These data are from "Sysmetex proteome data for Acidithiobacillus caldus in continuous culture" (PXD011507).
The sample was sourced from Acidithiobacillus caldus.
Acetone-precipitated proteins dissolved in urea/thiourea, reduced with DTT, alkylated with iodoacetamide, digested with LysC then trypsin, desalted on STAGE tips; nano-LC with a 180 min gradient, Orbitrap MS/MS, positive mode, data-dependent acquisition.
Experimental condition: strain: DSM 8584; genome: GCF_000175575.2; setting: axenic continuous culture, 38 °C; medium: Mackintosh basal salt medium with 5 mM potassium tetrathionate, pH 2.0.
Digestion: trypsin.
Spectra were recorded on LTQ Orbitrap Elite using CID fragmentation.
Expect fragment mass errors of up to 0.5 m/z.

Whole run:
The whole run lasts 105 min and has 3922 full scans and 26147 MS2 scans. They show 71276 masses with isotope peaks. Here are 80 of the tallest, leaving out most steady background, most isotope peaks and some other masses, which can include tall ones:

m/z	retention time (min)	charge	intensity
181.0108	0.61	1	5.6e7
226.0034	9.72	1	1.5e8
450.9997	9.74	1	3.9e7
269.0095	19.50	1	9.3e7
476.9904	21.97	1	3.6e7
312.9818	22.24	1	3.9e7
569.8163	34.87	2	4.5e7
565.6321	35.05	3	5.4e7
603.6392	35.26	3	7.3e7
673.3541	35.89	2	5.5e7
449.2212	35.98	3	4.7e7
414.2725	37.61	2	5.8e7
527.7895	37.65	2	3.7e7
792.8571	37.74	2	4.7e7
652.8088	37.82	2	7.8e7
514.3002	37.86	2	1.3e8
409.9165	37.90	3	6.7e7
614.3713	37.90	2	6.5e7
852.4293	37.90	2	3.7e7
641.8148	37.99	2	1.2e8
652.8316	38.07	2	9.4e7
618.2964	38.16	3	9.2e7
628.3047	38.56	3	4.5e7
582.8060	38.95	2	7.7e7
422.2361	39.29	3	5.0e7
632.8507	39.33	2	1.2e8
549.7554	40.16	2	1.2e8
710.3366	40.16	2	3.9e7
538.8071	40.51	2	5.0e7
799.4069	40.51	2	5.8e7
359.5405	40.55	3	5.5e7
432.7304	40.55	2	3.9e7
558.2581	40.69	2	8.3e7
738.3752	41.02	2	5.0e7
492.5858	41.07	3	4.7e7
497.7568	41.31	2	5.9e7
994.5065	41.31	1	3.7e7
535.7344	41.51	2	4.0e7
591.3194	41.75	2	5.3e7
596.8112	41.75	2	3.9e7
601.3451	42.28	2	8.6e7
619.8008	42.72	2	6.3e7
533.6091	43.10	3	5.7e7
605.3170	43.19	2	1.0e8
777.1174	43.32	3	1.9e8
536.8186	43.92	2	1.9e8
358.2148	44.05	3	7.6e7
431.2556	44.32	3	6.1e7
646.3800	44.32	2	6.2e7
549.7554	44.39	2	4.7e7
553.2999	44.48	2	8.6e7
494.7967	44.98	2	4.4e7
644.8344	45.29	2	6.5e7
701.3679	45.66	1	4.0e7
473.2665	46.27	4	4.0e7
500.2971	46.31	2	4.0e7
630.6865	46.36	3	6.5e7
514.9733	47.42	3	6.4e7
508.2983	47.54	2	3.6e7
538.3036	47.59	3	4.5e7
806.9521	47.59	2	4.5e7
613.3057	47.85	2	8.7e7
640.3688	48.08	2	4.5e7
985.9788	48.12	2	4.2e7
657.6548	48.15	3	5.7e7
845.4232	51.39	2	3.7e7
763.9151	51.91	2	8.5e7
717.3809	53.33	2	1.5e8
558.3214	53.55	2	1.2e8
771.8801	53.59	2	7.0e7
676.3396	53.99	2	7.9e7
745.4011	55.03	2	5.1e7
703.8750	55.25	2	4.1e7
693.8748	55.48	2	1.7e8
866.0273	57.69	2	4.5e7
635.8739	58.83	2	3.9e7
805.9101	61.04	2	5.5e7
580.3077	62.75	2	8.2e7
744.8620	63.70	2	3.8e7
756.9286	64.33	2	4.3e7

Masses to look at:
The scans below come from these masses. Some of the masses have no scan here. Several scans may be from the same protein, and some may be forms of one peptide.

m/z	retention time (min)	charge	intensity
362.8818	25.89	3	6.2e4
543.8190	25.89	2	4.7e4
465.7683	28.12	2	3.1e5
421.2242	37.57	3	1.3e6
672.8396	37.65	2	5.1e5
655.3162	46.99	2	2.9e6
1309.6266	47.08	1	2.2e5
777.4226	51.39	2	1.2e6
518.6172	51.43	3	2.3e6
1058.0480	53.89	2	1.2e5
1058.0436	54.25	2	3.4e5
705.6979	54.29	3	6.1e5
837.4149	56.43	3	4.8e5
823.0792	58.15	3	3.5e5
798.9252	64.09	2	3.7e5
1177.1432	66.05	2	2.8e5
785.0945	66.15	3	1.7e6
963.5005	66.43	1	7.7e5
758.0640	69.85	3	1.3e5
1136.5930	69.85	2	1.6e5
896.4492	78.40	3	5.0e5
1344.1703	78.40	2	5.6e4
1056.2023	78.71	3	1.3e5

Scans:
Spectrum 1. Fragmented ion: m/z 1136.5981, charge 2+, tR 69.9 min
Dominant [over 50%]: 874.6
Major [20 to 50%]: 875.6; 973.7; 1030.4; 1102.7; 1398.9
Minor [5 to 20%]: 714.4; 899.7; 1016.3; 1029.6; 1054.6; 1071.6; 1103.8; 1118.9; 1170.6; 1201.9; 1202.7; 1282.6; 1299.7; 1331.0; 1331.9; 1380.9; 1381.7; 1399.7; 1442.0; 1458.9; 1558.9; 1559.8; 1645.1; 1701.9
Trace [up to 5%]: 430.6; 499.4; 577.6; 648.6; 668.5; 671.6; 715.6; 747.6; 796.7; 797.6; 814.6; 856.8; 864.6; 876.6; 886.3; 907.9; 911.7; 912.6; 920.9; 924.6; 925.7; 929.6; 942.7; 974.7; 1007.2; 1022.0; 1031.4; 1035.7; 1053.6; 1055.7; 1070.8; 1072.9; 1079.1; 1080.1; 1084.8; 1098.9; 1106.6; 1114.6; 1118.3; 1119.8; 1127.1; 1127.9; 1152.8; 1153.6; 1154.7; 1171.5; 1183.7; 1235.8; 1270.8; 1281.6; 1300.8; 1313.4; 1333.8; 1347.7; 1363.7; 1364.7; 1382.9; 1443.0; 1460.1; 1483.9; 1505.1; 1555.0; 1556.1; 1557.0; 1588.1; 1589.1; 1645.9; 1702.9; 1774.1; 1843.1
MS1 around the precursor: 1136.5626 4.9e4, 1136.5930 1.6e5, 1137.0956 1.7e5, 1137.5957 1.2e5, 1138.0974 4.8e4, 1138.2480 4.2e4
Best match: QLSELGGEQEVEVPEAFLLGK, very high
Protein: DNA-directed RNA polymerase subunit beta (rpoB, A0A1E7YQS2)
Fragment assignments: y4 at 430.6 | y5 at 577.6 | y6 at 648.6 | b7-NH3 at 668.5 | y8 at 874.6 | y8 13C at 875.6 | b9-H2O at 924.6 | b9 at 942.7 | y9 at 973.7 | y9 13C at 974.7 | b10-H2O at 1053.6 | b10-NH3 at 1054.6 | b10-NH3 13C at 1055.7 | b10 at 1071.6 | y10 at 1102.7 | y10 13C at 1103.8 | b11-NH3 at 1153.6 | b11-NH3 13C at 1154.7 | b11 at 1170.6 | b11 13C at 1171.5 | y11-H2O at 1183.7 | y11 at 1201.9 | y11 13C at 1202.7 | b12-H2O at 1281.6 | b12-NH3 at 1282.6 | b12 at 1299.7 | b12 13C at 1300.8 | y12 at 1331.0 | y12 13C at 1331.9 | b13-H2O at 1380.9 | b13-NH3 at 1381.7 | b13-NH3 13C at 1382.9 | b13 at 1398.9 | b13 13C at 1399.7 | y13 at 1458.9 | y13 13C at 1460.1 | y16 at 1701.9 | y16 13C at 1702.9 | b17 at 1843.1

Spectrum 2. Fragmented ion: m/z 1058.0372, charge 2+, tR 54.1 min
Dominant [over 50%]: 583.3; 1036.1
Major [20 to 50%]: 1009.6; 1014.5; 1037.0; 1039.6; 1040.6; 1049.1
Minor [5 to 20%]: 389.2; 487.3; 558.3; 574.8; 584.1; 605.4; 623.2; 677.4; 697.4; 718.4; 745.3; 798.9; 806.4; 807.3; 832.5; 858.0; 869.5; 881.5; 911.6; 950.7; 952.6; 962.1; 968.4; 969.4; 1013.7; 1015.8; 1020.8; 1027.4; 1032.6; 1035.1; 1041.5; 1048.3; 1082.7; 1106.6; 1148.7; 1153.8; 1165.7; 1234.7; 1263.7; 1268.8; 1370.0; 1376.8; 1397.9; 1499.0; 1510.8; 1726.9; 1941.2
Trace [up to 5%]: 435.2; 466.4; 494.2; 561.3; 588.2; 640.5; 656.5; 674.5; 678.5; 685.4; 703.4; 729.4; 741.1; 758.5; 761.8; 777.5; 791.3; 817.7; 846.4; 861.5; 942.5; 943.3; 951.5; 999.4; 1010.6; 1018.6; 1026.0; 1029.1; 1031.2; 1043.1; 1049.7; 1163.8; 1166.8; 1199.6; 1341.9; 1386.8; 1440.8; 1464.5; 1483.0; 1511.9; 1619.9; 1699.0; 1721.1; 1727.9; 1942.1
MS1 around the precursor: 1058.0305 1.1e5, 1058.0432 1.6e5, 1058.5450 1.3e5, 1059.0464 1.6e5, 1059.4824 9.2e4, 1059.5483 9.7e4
Best match: TLYTNELDRGAYISETLR, high
Protein: DNA-directed RNA polymerase subunit beta (rpoB, A0A1E7YQS2)
Fragment assignments: y3 at 389.2 | y10++ at 583.3 | y5 at 605.4 | y12++ at 697.4 | y6 at 718.4 | y15++ at 869.5 | y7 at 881.5 | y8 at 952.6 | y9 at 1009.6 | y9 13C at 1010.6 | precursor-H2O++ at 1049.1 | b9 at 1106.6 | y10-NH3 at 1148.7 | b10 at 1163.8 | y10 at 1165.7 | y10 13C at 1166.8 | b11 at 1234.7 | y11-NH3 at 1263.7 | y12-NH3 at 1376.8 | b13 at 1510.8 | b13 13C at 1511.9 | y14-NH3 at 1619.9 | b15 at 1726.9 | b15 13C at 1727.9

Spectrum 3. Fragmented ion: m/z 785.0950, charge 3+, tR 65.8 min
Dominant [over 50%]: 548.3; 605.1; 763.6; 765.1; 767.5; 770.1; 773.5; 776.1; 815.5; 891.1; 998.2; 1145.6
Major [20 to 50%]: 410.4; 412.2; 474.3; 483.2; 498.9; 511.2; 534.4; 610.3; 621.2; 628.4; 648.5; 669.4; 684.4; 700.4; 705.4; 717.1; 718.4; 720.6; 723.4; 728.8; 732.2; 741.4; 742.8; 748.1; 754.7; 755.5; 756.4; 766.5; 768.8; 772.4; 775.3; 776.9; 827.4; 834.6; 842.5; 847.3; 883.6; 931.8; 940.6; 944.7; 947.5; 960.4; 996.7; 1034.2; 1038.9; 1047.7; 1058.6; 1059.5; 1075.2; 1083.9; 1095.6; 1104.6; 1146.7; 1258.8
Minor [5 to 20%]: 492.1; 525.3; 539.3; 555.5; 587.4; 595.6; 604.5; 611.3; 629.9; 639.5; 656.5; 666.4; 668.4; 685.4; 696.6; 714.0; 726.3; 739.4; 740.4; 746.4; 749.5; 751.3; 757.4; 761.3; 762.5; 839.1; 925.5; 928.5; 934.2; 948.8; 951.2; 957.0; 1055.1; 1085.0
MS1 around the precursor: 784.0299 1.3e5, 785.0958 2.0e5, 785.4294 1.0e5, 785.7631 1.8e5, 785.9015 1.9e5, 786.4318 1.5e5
Best match: VGREEITGPGVLSNEDIIDVLK, very high
Protein: DNA-directed RNA polymerase subunit beta (rpoB, A0A1E7YQS2)
Fragment assignments: y4 at 474.3 | b10++ at 498.9 | b11++ at 548.3 | y5 at 587.4 | b12++ at 605.1 | y11++ at 629.9 | b13++ at 648.5 | b6-H2O at 666.4 | b6 at 684.4 | y6 at 700.4 | b14++ at 705.4 | y14++ at 756.4 | b15++ at 770.1 | y7 at 815.5 | b16++ at 827.4 | b8 at 842.5 | b18++ at 940.6 | y8 at 944.7 | b10 at 996.7 | b19++ at 998.2 | b20++ at 1047.7 | y9 at 1058.6 | y9 13C at 1059.5 | b11 at 1095.6 | y10 at 1145.6 | y10 13C at 1146.7 | y11 at 1258.8

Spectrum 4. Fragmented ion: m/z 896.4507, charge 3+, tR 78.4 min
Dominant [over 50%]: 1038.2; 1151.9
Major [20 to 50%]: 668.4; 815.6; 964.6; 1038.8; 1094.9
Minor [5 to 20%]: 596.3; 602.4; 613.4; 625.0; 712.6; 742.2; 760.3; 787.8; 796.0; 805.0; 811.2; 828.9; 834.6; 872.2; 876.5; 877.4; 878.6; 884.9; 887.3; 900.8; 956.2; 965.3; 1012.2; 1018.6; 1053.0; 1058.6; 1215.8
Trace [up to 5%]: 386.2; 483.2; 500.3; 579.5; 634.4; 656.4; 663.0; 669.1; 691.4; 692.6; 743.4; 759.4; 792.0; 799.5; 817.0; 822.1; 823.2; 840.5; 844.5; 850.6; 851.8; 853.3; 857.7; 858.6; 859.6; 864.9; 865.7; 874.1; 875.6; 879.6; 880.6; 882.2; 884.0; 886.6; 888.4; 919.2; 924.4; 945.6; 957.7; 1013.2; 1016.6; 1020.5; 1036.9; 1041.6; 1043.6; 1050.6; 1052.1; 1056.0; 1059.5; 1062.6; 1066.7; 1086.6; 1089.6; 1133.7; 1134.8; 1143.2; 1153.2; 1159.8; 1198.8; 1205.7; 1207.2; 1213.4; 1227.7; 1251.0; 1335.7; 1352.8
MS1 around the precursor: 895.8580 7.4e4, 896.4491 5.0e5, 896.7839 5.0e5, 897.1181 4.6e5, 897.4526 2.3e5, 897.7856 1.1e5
Best match: DAAQNLFQGLFFSPDRYDLSAVGR, very high
Protein: DNA-directed RNA polymerase subunit beta (rpoB, A0A1E7YQS2)
Fragment assignments: b4 at 386.2 | b5 at 500.3 | y6 at 602.4 | b6 at 613.4 | y11++ at 625.0 | y12++ at 668.4 | y13++ at 742.2 | y21-H2O+++ at 805.0 | y21+++ at 811.2 | y14++ at 815.6 | y22+++ at 834.6 | y15++ at 872.2 | y8 at 880.6 | y17++ at 964.6 | y9-H2O at 1018.6 | y18++ at 1038.2 | b10 at 1058.6 | b10 13C at 1059.5 | y19++ at 1094.9 | y20++ at 1151.9 | b11 at 1205.7 | y21++ at 1215.8 | b12 at 1352.8

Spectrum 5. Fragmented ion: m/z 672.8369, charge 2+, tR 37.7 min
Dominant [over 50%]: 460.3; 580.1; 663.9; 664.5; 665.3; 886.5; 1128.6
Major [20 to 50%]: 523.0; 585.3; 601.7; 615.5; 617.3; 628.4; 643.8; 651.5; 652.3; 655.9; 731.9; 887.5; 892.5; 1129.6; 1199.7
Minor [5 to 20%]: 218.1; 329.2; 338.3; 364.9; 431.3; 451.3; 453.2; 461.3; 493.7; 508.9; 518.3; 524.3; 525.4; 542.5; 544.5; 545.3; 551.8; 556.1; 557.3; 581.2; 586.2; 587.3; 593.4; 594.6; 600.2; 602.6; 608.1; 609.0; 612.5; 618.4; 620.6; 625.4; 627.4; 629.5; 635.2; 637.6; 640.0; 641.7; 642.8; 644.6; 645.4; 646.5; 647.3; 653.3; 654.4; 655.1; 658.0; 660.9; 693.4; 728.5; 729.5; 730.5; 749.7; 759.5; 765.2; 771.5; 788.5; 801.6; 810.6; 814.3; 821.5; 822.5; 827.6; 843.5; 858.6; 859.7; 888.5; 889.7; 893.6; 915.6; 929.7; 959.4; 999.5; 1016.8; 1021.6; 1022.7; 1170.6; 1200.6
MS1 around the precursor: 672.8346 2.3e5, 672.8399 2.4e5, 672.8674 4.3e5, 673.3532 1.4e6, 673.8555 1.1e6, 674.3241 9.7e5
Best match: DAHEAQLEIYR, very high
Protein: DNA-directed RNA polymerase subunit beta (rpoB, A0A1E7YQS2)
Fragment assignments: y2 at 338.3 | y3 at 451.3 | b4 at 453.2 | y9++ or y4 at 580.1 | y10++ at 615.5 | b6-NH3 at 635.2 | b6 at 652.3 | b6 13C at 653.3 | precursor-H2O++ at 663.9 | y5 at 693.4 | b7 at 765.2 | y6 at 821.5 | y6 13C at 822.5 | y7 at 892.5 | y7 13C at 893.6 | y8 at 1021.6 | y8 13C at 1022.7 | b10 at 1170.6

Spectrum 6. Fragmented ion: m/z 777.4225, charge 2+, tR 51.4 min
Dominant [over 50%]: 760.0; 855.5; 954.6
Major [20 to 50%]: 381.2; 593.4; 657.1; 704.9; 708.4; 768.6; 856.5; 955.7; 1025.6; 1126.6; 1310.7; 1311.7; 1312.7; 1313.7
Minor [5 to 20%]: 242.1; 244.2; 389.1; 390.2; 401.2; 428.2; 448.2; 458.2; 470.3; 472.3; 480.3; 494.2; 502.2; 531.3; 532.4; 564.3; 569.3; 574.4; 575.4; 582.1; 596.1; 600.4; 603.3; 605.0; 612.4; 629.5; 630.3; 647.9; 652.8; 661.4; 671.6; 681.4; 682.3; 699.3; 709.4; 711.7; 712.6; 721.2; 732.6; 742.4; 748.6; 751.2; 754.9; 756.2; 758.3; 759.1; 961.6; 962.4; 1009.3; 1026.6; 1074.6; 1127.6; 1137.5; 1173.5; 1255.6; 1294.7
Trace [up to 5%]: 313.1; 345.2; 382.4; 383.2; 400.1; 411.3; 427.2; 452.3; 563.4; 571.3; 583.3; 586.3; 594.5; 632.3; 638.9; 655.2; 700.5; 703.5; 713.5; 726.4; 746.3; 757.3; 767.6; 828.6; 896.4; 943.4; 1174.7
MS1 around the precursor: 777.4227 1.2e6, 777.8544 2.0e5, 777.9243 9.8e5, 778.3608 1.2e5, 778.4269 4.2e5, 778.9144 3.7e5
Best match: LQGETAVFDIVHPK, very high
Protein: DNA-directed RNA polymerase subunit beta (rpoB, A0A1E7YQS2)
Fragment assignments: y2 at 244.2 | y3 at 381.2 | b4-NH3 at 411.3 | b4 at 428.2 | y4 at 480.3 | y5 at 593.4 | y5 13C at 594.5 | b6 at 600.4 | y12++ at 657.1 | b7-H2O at 681.4 | b7 at 699.3 | b7 13C at 700.5 | y6 at 708.4 | y6 13C at 709.4 | y13++ at 721.2 | precursor-H2O++ at 768.6 | y7 at 855.5 | y7 13C at 856.5 | y8 at 954.6 | y8 13C at 955.7 | b9 at 961.6 | b9 13C at 962.4 | y9 at 1025.6 | y9 13C at 1026.6 | b10 at 1074.6 | y10 at 1126.6 | y10 13C at 1127.6 | b11 at 1173.5 | b11 13C at 1174.7 | y11 at 1255.6 | y12-H2O at 1294.7 | b12 at 1310.7 | b12 13C at 1311.7 | y12 at 1312.7 | y12 13C at 1313.7

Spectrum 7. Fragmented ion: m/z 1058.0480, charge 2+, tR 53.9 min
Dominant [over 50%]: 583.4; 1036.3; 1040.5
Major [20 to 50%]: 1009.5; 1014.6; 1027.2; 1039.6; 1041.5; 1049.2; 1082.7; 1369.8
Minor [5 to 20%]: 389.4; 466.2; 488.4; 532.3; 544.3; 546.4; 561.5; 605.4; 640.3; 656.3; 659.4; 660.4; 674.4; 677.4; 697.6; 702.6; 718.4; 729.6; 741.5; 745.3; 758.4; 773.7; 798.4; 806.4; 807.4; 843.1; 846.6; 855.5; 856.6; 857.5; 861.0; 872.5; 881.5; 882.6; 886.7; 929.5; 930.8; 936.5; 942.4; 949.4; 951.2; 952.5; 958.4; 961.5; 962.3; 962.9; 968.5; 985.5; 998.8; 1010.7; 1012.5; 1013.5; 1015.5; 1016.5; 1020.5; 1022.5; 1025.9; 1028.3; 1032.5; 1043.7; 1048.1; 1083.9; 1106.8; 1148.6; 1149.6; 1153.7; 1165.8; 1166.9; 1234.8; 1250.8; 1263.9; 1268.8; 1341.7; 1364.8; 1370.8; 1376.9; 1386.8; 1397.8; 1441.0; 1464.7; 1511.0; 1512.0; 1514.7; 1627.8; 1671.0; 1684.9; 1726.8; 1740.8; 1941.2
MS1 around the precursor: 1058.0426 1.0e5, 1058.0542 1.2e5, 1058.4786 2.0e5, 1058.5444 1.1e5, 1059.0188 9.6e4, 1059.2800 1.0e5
The same precursor as scan 2 and at about the same time. Recurring here: that scan's y5, y6, y7, y8, y9, y10, y10++ and y12++.
Best match: TLYTNELDRGAYISETLR, very high
Protein: DNA-directed RNA polymerase subunit beta (rpoB, A0A1E7YQS2)
Fragment assignments: y3 at 389.4 | y10++ at 583.4 | y5 at 605.4 | y12++ at 697.6 | y6 at 718.4 | y7 at 881.5 | y7 13C at 882.6 | y16++ at 951.2 | y8 at 952.5 | y9 at 1009.5 | y9 13C at 1010.7 | precursor-H2O++ at 1049.2 | y10-NH3 at 1148.6 | y10 at 1165.8 | y10 13C at 1166.9 | b11 at 1234.8 | a12 at 1369.8 | y12-NH3 at 1376.9 | b12 at 1397.8 | b13 at 1511.0 | b13 13C at 1512.0 | b15 at 1726.8 | b17 at 1941.2

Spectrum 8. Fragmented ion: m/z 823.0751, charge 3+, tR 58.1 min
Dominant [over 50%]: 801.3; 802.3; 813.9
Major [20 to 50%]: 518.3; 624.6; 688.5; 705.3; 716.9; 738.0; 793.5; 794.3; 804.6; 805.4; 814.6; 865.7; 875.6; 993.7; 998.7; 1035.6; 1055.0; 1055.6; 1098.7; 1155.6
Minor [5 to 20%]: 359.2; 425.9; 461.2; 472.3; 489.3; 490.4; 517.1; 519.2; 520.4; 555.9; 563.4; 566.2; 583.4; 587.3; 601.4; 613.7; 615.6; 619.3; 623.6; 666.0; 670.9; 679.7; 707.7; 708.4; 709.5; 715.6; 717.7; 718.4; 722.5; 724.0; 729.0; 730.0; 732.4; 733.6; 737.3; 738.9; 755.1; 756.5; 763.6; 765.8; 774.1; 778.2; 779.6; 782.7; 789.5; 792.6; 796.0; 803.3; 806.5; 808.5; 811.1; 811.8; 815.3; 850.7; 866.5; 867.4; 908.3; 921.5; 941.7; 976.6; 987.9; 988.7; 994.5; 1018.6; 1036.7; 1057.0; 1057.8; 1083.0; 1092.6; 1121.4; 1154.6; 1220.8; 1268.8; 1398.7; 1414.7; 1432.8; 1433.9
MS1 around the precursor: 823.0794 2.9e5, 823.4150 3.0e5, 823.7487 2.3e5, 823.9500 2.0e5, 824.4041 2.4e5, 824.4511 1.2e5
Best match: HRNETVLANPDQVQFMDISPR, high
Protein: DNA-directed RNA polymerase subunit beta (rpoB, A0A1E7YQS2)
Fragment assignments: y3 at 359.2 | b7++ at 425.9 | y4 at 472.3 | y5 at 587.3 | b11-H2O++ at 615.6 | b11++ at 624.6 | b12++ at 688.5 | a6 at 709.5 | y12++ at 716.9 | y6 at 718.4 | b13++ at 738.0 | y13++ at 774.1 | b7 at 850.7 | y7 at 865.7 | y7 13C at 866.5 | b15++ at 875.6 | b8 at 921.5 | y8-NH3 at 976.6 | y8 at 993.7 | y8 13C at 994.5 | b17++ at 998.7 | b9-NH3 at 1018.6 | b9 at 1035.6 | b9 13C at 1036.7 | b18++ at 1055.0 | y9 at 1092.6 | b19++ at 1098.7 | y10 at 1220.8 | y12-H2O at 1414.7 | y12 at 1432.8 | y12 13C at 1433.9

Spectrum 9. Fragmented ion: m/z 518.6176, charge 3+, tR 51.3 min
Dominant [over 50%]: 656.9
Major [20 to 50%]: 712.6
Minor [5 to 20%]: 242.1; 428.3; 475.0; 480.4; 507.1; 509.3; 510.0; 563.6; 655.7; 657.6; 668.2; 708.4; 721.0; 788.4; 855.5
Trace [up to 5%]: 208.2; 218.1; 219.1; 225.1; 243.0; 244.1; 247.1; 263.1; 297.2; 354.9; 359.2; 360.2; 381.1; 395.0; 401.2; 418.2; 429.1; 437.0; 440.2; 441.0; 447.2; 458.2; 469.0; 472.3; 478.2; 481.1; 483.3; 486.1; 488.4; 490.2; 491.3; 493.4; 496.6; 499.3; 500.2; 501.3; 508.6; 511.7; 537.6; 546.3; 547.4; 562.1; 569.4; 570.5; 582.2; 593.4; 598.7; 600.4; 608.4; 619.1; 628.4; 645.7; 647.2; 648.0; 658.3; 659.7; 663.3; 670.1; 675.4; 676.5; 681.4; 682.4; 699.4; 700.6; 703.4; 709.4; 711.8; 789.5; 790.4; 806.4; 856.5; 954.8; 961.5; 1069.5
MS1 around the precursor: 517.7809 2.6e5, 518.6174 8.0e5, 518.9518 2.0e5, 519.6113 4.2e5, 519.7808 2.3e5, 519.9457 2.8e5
Same neutral mass as scan 6, in a different charge state and at about the same time. The peaks in common include scan 6's y2, y3, y4, y5, y6, y7, y12++ and y13++.
Best match: LQGETAVFDIVHPK, very high
Protein: DNA-directed RNA polymerase subunit beta (rpoB, A0A1E7YQS2)
Fragment assignments: b2-NH3 at 225.1 | b2 at 242.1 | y2 at 244.1 | y3 at 381.1 | b4 or y7++ at 428.3 | y4 at 480.4 | y5 at 593.4 | b6 at 600.4 | y12++ at 656.9 | b7 at 699.4 | b7 13C at 700.6 | y6 at 708.4 | y6 13C at 709.4 | y13-H2O++ at 711.8 | y13++ at 721.0 | y7 at 855.5 | y7 13C at 856.5

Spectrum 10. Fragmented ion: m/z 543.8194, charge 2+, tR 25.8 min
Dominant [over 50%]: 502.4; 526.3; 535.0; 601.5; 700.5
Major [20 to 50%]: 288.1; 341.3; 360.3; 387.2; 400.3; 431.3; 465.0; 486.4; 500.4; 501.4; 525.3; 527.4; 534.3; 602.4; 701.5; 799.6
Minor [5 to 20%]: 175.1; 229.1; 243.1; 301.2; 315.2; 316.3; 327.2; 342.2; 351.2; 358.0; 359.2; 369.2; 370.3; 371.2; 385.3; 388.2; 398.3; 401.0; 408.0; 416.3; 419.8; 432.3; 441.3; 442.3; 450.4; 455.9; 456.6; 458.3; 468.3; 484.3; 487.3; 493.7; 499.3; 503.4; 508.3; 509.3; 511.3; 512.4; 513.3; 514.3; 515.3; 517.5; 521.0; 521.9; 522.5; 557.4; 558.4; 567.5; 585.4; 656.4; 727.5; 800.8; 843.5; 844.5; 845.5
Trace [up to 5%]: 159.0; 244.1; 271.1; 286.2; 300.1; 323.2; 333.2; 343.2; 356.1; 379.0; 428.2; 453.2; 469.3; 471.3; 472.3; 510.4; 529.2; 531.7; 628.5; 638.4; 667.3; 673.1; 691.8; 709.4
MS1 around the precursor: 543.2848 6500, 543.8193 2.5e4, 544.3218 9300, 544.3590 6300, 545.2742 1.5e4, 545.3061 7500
Best match: TGEVVVAAGKR, very high
Protein: DNA-directed RNA polymerase subunit beta (rpoB, A0A1E7YQS2)
Fragment assignments: y1 at 175.1 | b3 at 288.1 | a4 at 359.2 | y3 at 360.3 | b4-H2O at 369.2 | b4 at 387.2 | b4 13C at 388.2 | y8++ at 400.3 | y4 at 431.3 | y4 13C at 432.3 | y9++ at 465.0 | b5-H2O at 468.3 | b5-H2O 13C at 469.3 | b5 at 486.4 | b5 13C at 487.3 | y5 at 502.4 | y5 13C at 503.4 | precursor-H2O++ at 535.0 | b6 at 585.4 | y6 at 601.5 | y6 13C at 602.4 | a7 at 628.5 | b7-H2O at 638.4 | b7 at 656.4 | y7 at 700.5 | y7 13C at 701.5 | b8-H2O at 709.4 | b8 at 727.5 | y8 at 799.6 | y8 13C at 800.8

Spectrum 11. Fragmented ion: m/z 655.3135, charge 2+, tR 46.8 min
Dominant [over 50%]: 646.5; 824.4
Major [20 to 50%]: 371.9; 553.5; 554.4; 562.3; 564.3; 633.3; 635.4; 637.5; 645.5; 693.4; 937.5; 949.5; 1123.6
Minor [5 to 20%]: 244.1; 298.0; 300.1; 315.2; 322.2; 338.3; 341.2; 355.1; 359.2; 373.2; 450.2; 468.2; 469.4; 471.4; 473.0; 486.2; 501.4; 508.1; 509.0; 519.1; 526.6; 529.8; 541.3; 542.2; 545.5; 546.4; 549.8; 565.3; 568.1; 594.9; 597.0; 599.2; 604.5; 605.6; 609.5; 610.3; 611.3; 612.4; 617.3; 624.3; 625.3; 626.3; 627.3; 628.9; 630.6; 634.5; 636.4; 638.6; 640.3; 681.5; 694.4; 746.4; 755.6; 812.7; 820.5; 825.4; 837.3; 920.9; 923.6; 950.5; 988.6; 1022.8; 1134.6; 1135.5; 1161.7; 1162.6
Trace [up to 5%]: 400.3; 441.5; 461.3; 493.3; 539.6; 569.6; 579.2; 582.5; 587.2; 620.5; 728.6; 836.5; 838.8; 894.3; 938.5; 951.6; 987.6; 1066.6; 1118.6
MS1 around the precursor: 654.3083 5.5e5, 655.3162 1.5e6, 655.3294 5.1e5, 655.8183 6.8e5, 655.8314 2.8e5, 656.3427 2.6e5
Best match: SVGELMENQFR, high
Protein: DNA-directed RNA polymerase subunit beta (rpoB, A0A1E7YQS2)
Fragment assignments: b3 at 244.1 | y2 at 322.2 | b4 at 373.2 | y3 at 450.2 | b5-H2O at 468.2 | b5 at 486.2 | y4-H2O at 546.4 | y9++ at 562.3 | y4 at 564.3 | y4 13C at 565.3 | b6-H2O at 599.2 | b6 at 617.3 | precursor-H2O++ at 646.5 | y5 at 693.4 | y5 13C at 694.4 | b7 at 746.4 | y6 at 824.4 | y6 13C at 825.4 | y7 at 937.5 | y7 13C at 938.5 | b9 at 988.6 | y8 at 1066.6 | y9 at 1123.6

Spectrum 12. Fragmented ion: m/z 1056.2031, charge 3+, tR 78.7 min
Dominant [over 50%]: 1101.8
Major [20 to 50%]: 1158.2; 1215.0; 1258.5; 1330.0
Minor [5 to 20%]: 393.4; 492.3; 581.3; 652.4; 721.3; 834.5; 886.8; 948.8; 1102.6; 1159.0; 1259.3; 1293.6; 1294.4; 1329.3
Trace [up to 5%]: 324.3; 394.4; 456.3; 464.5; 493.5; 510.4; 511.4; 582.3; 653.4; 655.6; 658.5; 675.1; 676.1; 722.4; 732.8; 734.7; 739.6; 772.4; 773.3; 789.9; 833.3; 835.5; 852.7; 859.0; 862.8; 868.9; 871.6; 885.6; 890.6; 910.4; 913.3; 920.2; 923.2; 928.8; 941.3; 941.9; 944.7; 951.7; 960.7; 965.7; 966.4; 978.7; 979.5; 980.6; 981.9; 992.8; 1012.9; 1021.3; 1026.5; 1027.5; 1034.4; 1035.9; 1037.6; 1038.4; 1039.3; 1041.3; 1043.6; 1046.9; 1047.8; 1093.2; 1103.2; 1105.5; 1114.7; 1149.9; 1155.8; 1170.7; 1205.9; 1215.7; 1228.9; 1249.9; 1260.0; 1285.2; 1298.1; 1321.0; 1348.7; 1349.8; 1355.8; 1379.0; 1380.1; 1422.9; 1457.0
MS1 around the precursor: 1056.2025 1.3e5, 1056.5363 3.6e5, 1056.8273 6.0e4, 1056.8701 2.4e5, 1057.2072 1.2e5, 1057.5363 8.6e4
Best match: (pyro)-QIVSVAASLIPFLEHDDANRALMGSNMQR, very high
Protein: DNA-directed RNA polymerase subunit beta (rpoB, A0A1E7YQS2)
Fragment assignments: b5-H2O at 492.3 | b5-H2O 13C at 493.5 | b5 at 510.4 | b5 13C at 511.4 | b6 at 581.3 | b7 at 652.4 | b7 13C at 653.4 | b8-H2O at 721.3 | b8-H2O 13C at 722.4 | b8 at 739.6 | y14++ at 789.9 | b9-H2O at 834.5 | y16++ at 923.2 | b10 at 965.7 | y17++ at 979.5 | y19++ at 1101.8 | y20++ at 1158.2 | y21++ at 1215.0 | y22++ at 1258.5 | y23++ at 1293.6 | y24++ at 1329.3 | y12 at 1348.7 | y12 13C at 1349.8 | y25++ at 1379.0

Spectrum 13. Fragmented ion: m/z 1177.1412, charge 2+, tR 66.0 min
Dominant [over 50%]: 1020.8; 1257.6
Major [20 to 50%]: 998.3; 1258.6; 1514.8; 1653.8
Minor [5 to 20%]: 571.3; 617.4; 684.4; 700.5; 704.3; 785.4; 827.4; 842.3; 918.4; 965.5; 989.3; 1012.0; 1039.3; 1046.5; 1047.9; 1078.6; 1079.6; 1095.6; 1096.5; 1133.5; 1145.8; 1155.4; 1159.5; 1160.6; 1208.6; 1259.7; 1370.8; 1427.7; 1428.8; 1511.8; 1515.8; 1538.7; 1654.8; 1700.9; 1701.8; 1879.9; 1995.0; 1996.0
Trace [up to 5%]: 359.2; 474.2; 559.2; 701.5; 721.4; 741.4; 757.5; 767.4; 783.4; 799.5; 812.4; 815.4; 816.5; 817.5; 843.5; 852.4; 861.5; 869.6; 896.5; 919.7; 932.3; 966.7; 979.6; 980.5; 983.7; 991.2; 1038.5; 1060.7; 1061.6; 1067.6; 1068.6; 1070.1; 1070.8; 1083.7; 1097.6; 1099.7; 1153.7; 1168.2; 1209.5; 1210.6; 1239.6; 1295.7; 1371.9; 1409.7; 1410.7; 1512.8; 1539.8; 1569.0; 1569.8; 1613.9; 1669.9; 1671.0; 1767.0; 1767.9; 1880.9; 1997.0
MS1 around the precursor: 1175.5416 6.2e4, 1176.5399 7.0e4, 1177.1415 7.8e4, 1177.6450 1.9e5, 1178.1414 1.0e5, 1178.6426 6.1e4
Same neutral mass as scan 3, in a different charge state and at about the same time. The peaks in common include scan 3's b6, b8, b11, b19++, y4, y6, y7 and y10.
Best match: VGREEITGPGVLSNEDIIDVLK, very high
Protein: DNA-directed RNA polymerase subunit beta (rpoB, A0A1E7YQS2)
Fragment assignments: y3 at 359.2 | y4 at 474.2 | b5 at 571.3 | b6 at 684.4 | y6 at 700.5 | y6 13C at 701.5 | b7-H2O at 767.4 | b7 at 785.4 | y7 at 815.4 | b8 at 842.3 | b10-NH3 at 979.6 | b19++ at 998.3 | y19++ at 1020.8 | a11 at 1067.6 | b11-NH3 at 1078.6 | b11-NH3 13C at 1079.6 | b11 at 1095.6 | b11 13C at 1096.5 | y10 at 1145.8 | precursor-H2O++ at 1168.2 | b12 at 1208.6 | b12 13C at 1209.5 | b13 at 1295.7 | b14 at 1409.7 | b14 13C at 1410.7 | y14 at 1511.8 | y14 13C at 1512.8 | b15 at 1538.7 | b15 13C at 1539.8 | y15 at 1569.0 | b16 at 1653.8 | b16 13C at 1654.8 | y16 at 1669.9 | y16 13C at 1671.0 | b17 at 1767.0 | b17 13C at 1767.9 | b18 at 1879.9 | b18 13C at 1880.9 | b19 at 1995.0 | b19 13C at 1996.0

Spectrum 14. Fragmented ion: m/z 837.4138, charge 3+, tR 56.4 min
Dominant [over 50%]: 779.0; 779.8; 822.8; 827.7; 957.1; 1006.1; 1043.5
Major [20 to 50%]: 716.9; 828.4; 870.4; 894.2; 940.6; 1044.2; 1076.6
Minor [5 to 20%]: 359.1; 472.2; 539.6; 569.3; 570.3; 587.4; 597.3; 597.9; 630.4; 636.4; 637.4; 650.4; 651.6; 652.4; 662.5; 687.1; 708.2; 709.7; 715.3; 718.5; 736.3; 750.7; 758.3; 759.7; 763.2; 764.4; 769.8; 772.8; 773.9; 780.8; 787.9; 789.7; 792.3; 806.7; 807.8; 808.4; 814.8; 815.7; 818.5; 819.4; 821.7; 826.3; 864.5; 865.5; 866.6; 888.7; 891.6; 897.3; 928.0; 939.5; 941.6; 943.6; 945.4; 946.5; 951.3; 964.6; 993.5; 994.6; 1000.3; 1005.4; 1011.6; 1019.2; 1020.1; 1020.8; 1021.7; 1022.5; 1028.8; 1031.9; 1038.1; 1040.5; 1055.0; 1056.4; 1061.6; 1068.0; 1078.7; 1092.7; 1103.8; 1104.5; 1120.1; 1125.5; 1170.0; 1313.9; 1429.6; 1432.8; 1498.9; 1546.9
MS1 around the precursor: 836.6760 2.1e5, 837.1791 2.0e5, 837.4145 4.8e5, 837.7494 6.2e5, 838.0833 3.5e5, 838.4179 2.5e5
Against scan 8, the neutral mass is about 43.02 Da heavier. Shared peaks include scan 8's y4, y5, y6, y7, y8, y9, y12 and y12++. Moved by the same mass, divided by the ion's charge: scan 8's b8 to 964.6, b9 to 1078.7, b13++ to 759.7, b15++ to 897.3, b17++ to 1020.1.
Best match: (carb)-HRNETVLANPDQVQFMDISPR, low
Protein: DNA-directed RNA polymerase subunit beta (rpoB, A0A1E7YQS2), if the peptide is right
Fragment assignments: y3 at 359.1 | y4 at 472.2 | y5-H2O at 569.3 | y5 at 587.4 | y12++ at 716.9 | y6 at 718.5 | b13++ at 759.7 | y7 at 865.5 | y7 13C at 866.6 | b15++ at 897.3 | y17-H2O++ at 957.1 | b8 at 964.6 | y8 at 993.5 | y8 13C at 994.6 | b17++ at 1020.1 | b9-NH3 at 1061.6 | b18++ at 1076.6 | b9 at 1078.7 | y9 at 1092.7 | b19++ at 1120.1 | y12 at 1432.8 | y13 at 1546.9

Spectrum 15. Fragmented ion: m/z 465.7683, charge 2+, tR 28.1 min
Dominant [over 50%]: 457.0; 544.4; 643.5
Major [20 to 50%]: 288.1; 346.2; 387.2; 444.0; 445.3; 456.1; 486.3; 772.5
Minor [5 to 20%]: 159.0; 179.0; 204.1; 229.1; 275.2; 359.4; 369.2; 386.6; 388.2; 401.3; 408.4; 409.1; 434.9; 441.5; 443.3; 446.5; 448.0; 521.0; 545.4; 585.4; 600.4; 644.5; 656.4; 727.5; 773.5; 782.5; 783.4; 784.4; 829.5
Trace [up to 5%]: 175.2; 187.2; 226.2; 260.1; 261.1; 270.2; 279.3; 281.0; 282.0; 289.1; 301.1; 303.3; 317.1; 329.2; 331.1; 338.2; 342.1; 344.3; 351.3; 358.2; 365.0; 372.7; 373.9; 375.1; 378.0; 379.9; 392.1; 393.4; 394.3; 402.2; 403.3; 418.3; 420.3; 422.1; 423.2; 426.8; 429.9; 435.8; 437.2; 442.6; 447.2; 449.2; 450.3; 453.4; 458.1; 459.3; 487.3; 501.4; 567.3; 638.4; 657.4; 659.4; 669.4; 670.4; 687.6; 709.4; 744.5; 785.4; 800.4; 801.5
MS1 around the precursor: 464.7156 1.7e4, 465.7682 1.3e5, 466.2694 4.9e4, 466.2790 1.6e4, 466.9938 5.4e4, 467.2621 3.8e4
Against scan 10, the neutral mass is about 156.10 Da lighter. The peaks in common include that scan's b3, b4, b5, b6, b7 and b8. Moved by the same mass: that scan's y3 to 204.1 (y2 here), y4 to 275.2 (y3 here), y5 to 346.2 (y4 here), y6 to 445.3 (y5 here), y7 to 544.4 (y6 here).
Best match: TGEVVVAAGK, very high
Protein: DNA-directed RNA polymerase subunit beta (rpoB, A0A1E7YQS2)
Fragment assignments: b2 at 159.0 | y2 at 204.1 | a3 at 260.1 | b3-H2O at 270.2 | y3 at 275.2 | b3 at 288.1 | y4-NH3 at 329.2 | y4 at 346.2 | b4-H2O at 369.2 | b4 at 387.2 | b4 13C at 388.2 | y5 at 445.3 | y5 13C at 446.5 | precursor-H2O++ at 457.0 | b5 at 486.3 | b5 13C at 487.3 | y6 at 544.4 | y6 13C at 545.4 | b6-H2O at 567.3 | b6 at 585.4 | y7 at 643.5 | y7 13C at 644.5 | b7 at 656.4 | b7 13C at 657.4 | b8-H2O at 709.4 | b8 at 727.5 | y8 at 772.5 | y8 13C at 773.5 | b9 at 784.4 | b9 13C at 785.4 | y9 at 829.5

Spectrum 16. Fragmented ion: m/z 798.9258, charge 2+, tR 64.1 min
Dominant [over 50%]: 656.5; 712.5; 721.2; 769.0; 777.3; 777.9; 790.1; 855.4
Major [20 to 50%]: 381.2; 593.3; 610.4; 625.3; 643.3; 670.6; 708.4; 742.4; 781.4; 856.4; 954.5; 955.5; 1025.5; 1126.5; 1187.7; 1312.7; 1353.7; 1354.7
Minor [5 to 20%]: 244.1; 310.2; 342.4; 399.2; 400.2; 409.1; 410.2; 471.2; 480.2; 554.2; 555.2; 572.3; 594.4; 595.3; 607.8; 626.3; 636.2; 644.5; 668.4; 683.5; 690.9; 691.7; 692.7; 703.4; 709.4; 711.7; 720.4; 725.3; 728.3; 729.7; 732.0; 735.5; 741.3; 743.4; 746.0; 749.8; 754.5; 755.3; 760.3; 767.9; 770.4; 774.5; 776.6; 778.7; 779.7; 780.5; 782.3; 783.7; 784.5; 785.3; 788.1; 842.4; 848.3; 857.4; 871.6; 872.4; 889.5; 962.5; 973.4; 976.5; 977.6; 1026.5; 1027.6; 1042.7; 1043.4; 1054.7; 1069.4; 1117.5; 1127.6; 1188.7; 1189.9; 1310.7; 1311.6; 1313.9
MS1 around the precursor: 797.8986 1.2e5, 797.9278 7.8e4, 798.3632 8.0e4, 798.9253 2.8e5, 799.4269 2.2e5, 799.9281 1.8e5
Compared with scan 9, the neutral mass is about 43.01 Da heavier. The peaks in common include that scan's y2, y3, y4, y5, y6, y7 and y13++. Shifted by that mass: scan 9's b6 to 643.3, b7 to 742.4.
Best match: (carb)-LQGETAVFDIVHPK, moderate
Protein: DNA-directed RNA polymerase subunit beta (rpoB, A0A1E7YQS2), if the peptide is right
Fragment assignments: y2 at 244.1 | y3 at 381.2 | b4 at 471.2 | y4 at 480.2 | b5-H2O at 554.2 | b5 at 572.3 | y5 at 593.3 | y5 13C at 594.4 | b6-H2O at 625.3 | b6 at 643.3 | b6 13C at 644.5 | y6 at 708.4 | y6 13C at 709.4 | y13++ at 721.2 | b7-NH3 at 725.3 | b7 at 742.4 | b7 13C at 743.4 | precursor-H2O++ at 790.1 | y7 at 855.4 | y7 13C at 856.4 | b8 at 889.5 | y8 at 954.5 | y8 13C at 955.5 | a9 at 976.5 | y9 at 1025.5 | y9 13C at 1026.5 | b10 at 1117.5 | y10 at 1126.5 | y10 13C at 1127.6 | y12 at 1312.7 | b12 at 1353.7 | b12 13C at 1354.7

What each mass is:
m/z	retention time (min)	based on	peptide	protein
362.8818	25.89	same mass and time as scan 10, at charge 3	TGEVVVAAGKR	rpoB
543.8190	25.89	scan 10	TGEVVVAAGKR	rpoB
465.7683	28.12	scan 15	TGEVVVAAGK	rpoB
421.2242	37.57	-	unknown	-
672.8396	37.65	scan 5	DAHEAQLEIYR	rpoB
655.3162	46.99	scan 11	SVGELMENQFR	rpoB
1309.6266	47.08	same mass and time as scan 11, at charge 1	SVGELMENQFR	rpoB
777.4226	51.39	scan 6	LQGETAVFDIVHPK	rpoB
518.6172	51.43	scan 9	LQGETAVFDIVHPK	rpoB
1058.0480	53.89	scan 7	TLYTNELDRGAYISETLR	rpoB
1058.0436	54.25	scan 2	TLYTNELDRGAYISETLR	rpoB
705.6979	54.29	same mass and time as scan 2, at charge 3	TLYTNELDRGAYISETLR	rpoB
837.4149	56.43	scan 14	(carb)-HRNETVLANPDQVQFMDISPR (uncertain)	rpoB, if the peptide is right
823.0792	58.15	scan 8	HRNETVLANPDQVQFMDISPR	rpoB
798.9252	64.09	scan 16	(carb)-LQGETAVFDIVHPK (uncertain)	rpoB, if the peptide is right
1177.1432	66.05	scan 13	VGREEITGPGVLSNEDIIDVLK	rpoB
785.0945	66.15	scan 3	VGREEITGPGVLSNEDIIDVLK	rpoB
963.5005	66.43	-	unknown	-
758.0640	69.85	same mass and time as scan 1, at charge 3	QLSELGGEQEVEVPEAFLLGK	rpoB
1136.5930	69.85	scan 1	QLSELGGEQEVEVPEAFLLGK	rpoB
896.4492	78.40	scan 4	DAAQNLFQGLFFSPDRYDLSAVGR	rpoB
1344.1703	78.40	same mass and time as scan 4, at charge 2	DAAQNLFQGLFFSPDRYDLSAVGR	rpoB
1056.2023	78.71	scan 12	(pyro)-QIVSVAASLIPFLEHDDANRALMGSNMQR	rpoB

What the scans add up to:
- Scans 1, 2, 3, 4, 5, 6, 7, 8, 9, 10, 11, 12, 13 and 15: 11 peptides of DNA-directed RNA polymerase subunit beta (rpoB, A0A1E7YQS2). These scans cover residues 252-276, 284-304, 344-361, 367-377, 388-411, 418-439, 464-474 and 647-696 of its 1362 residues. Scans 14 and 16 may belong here too.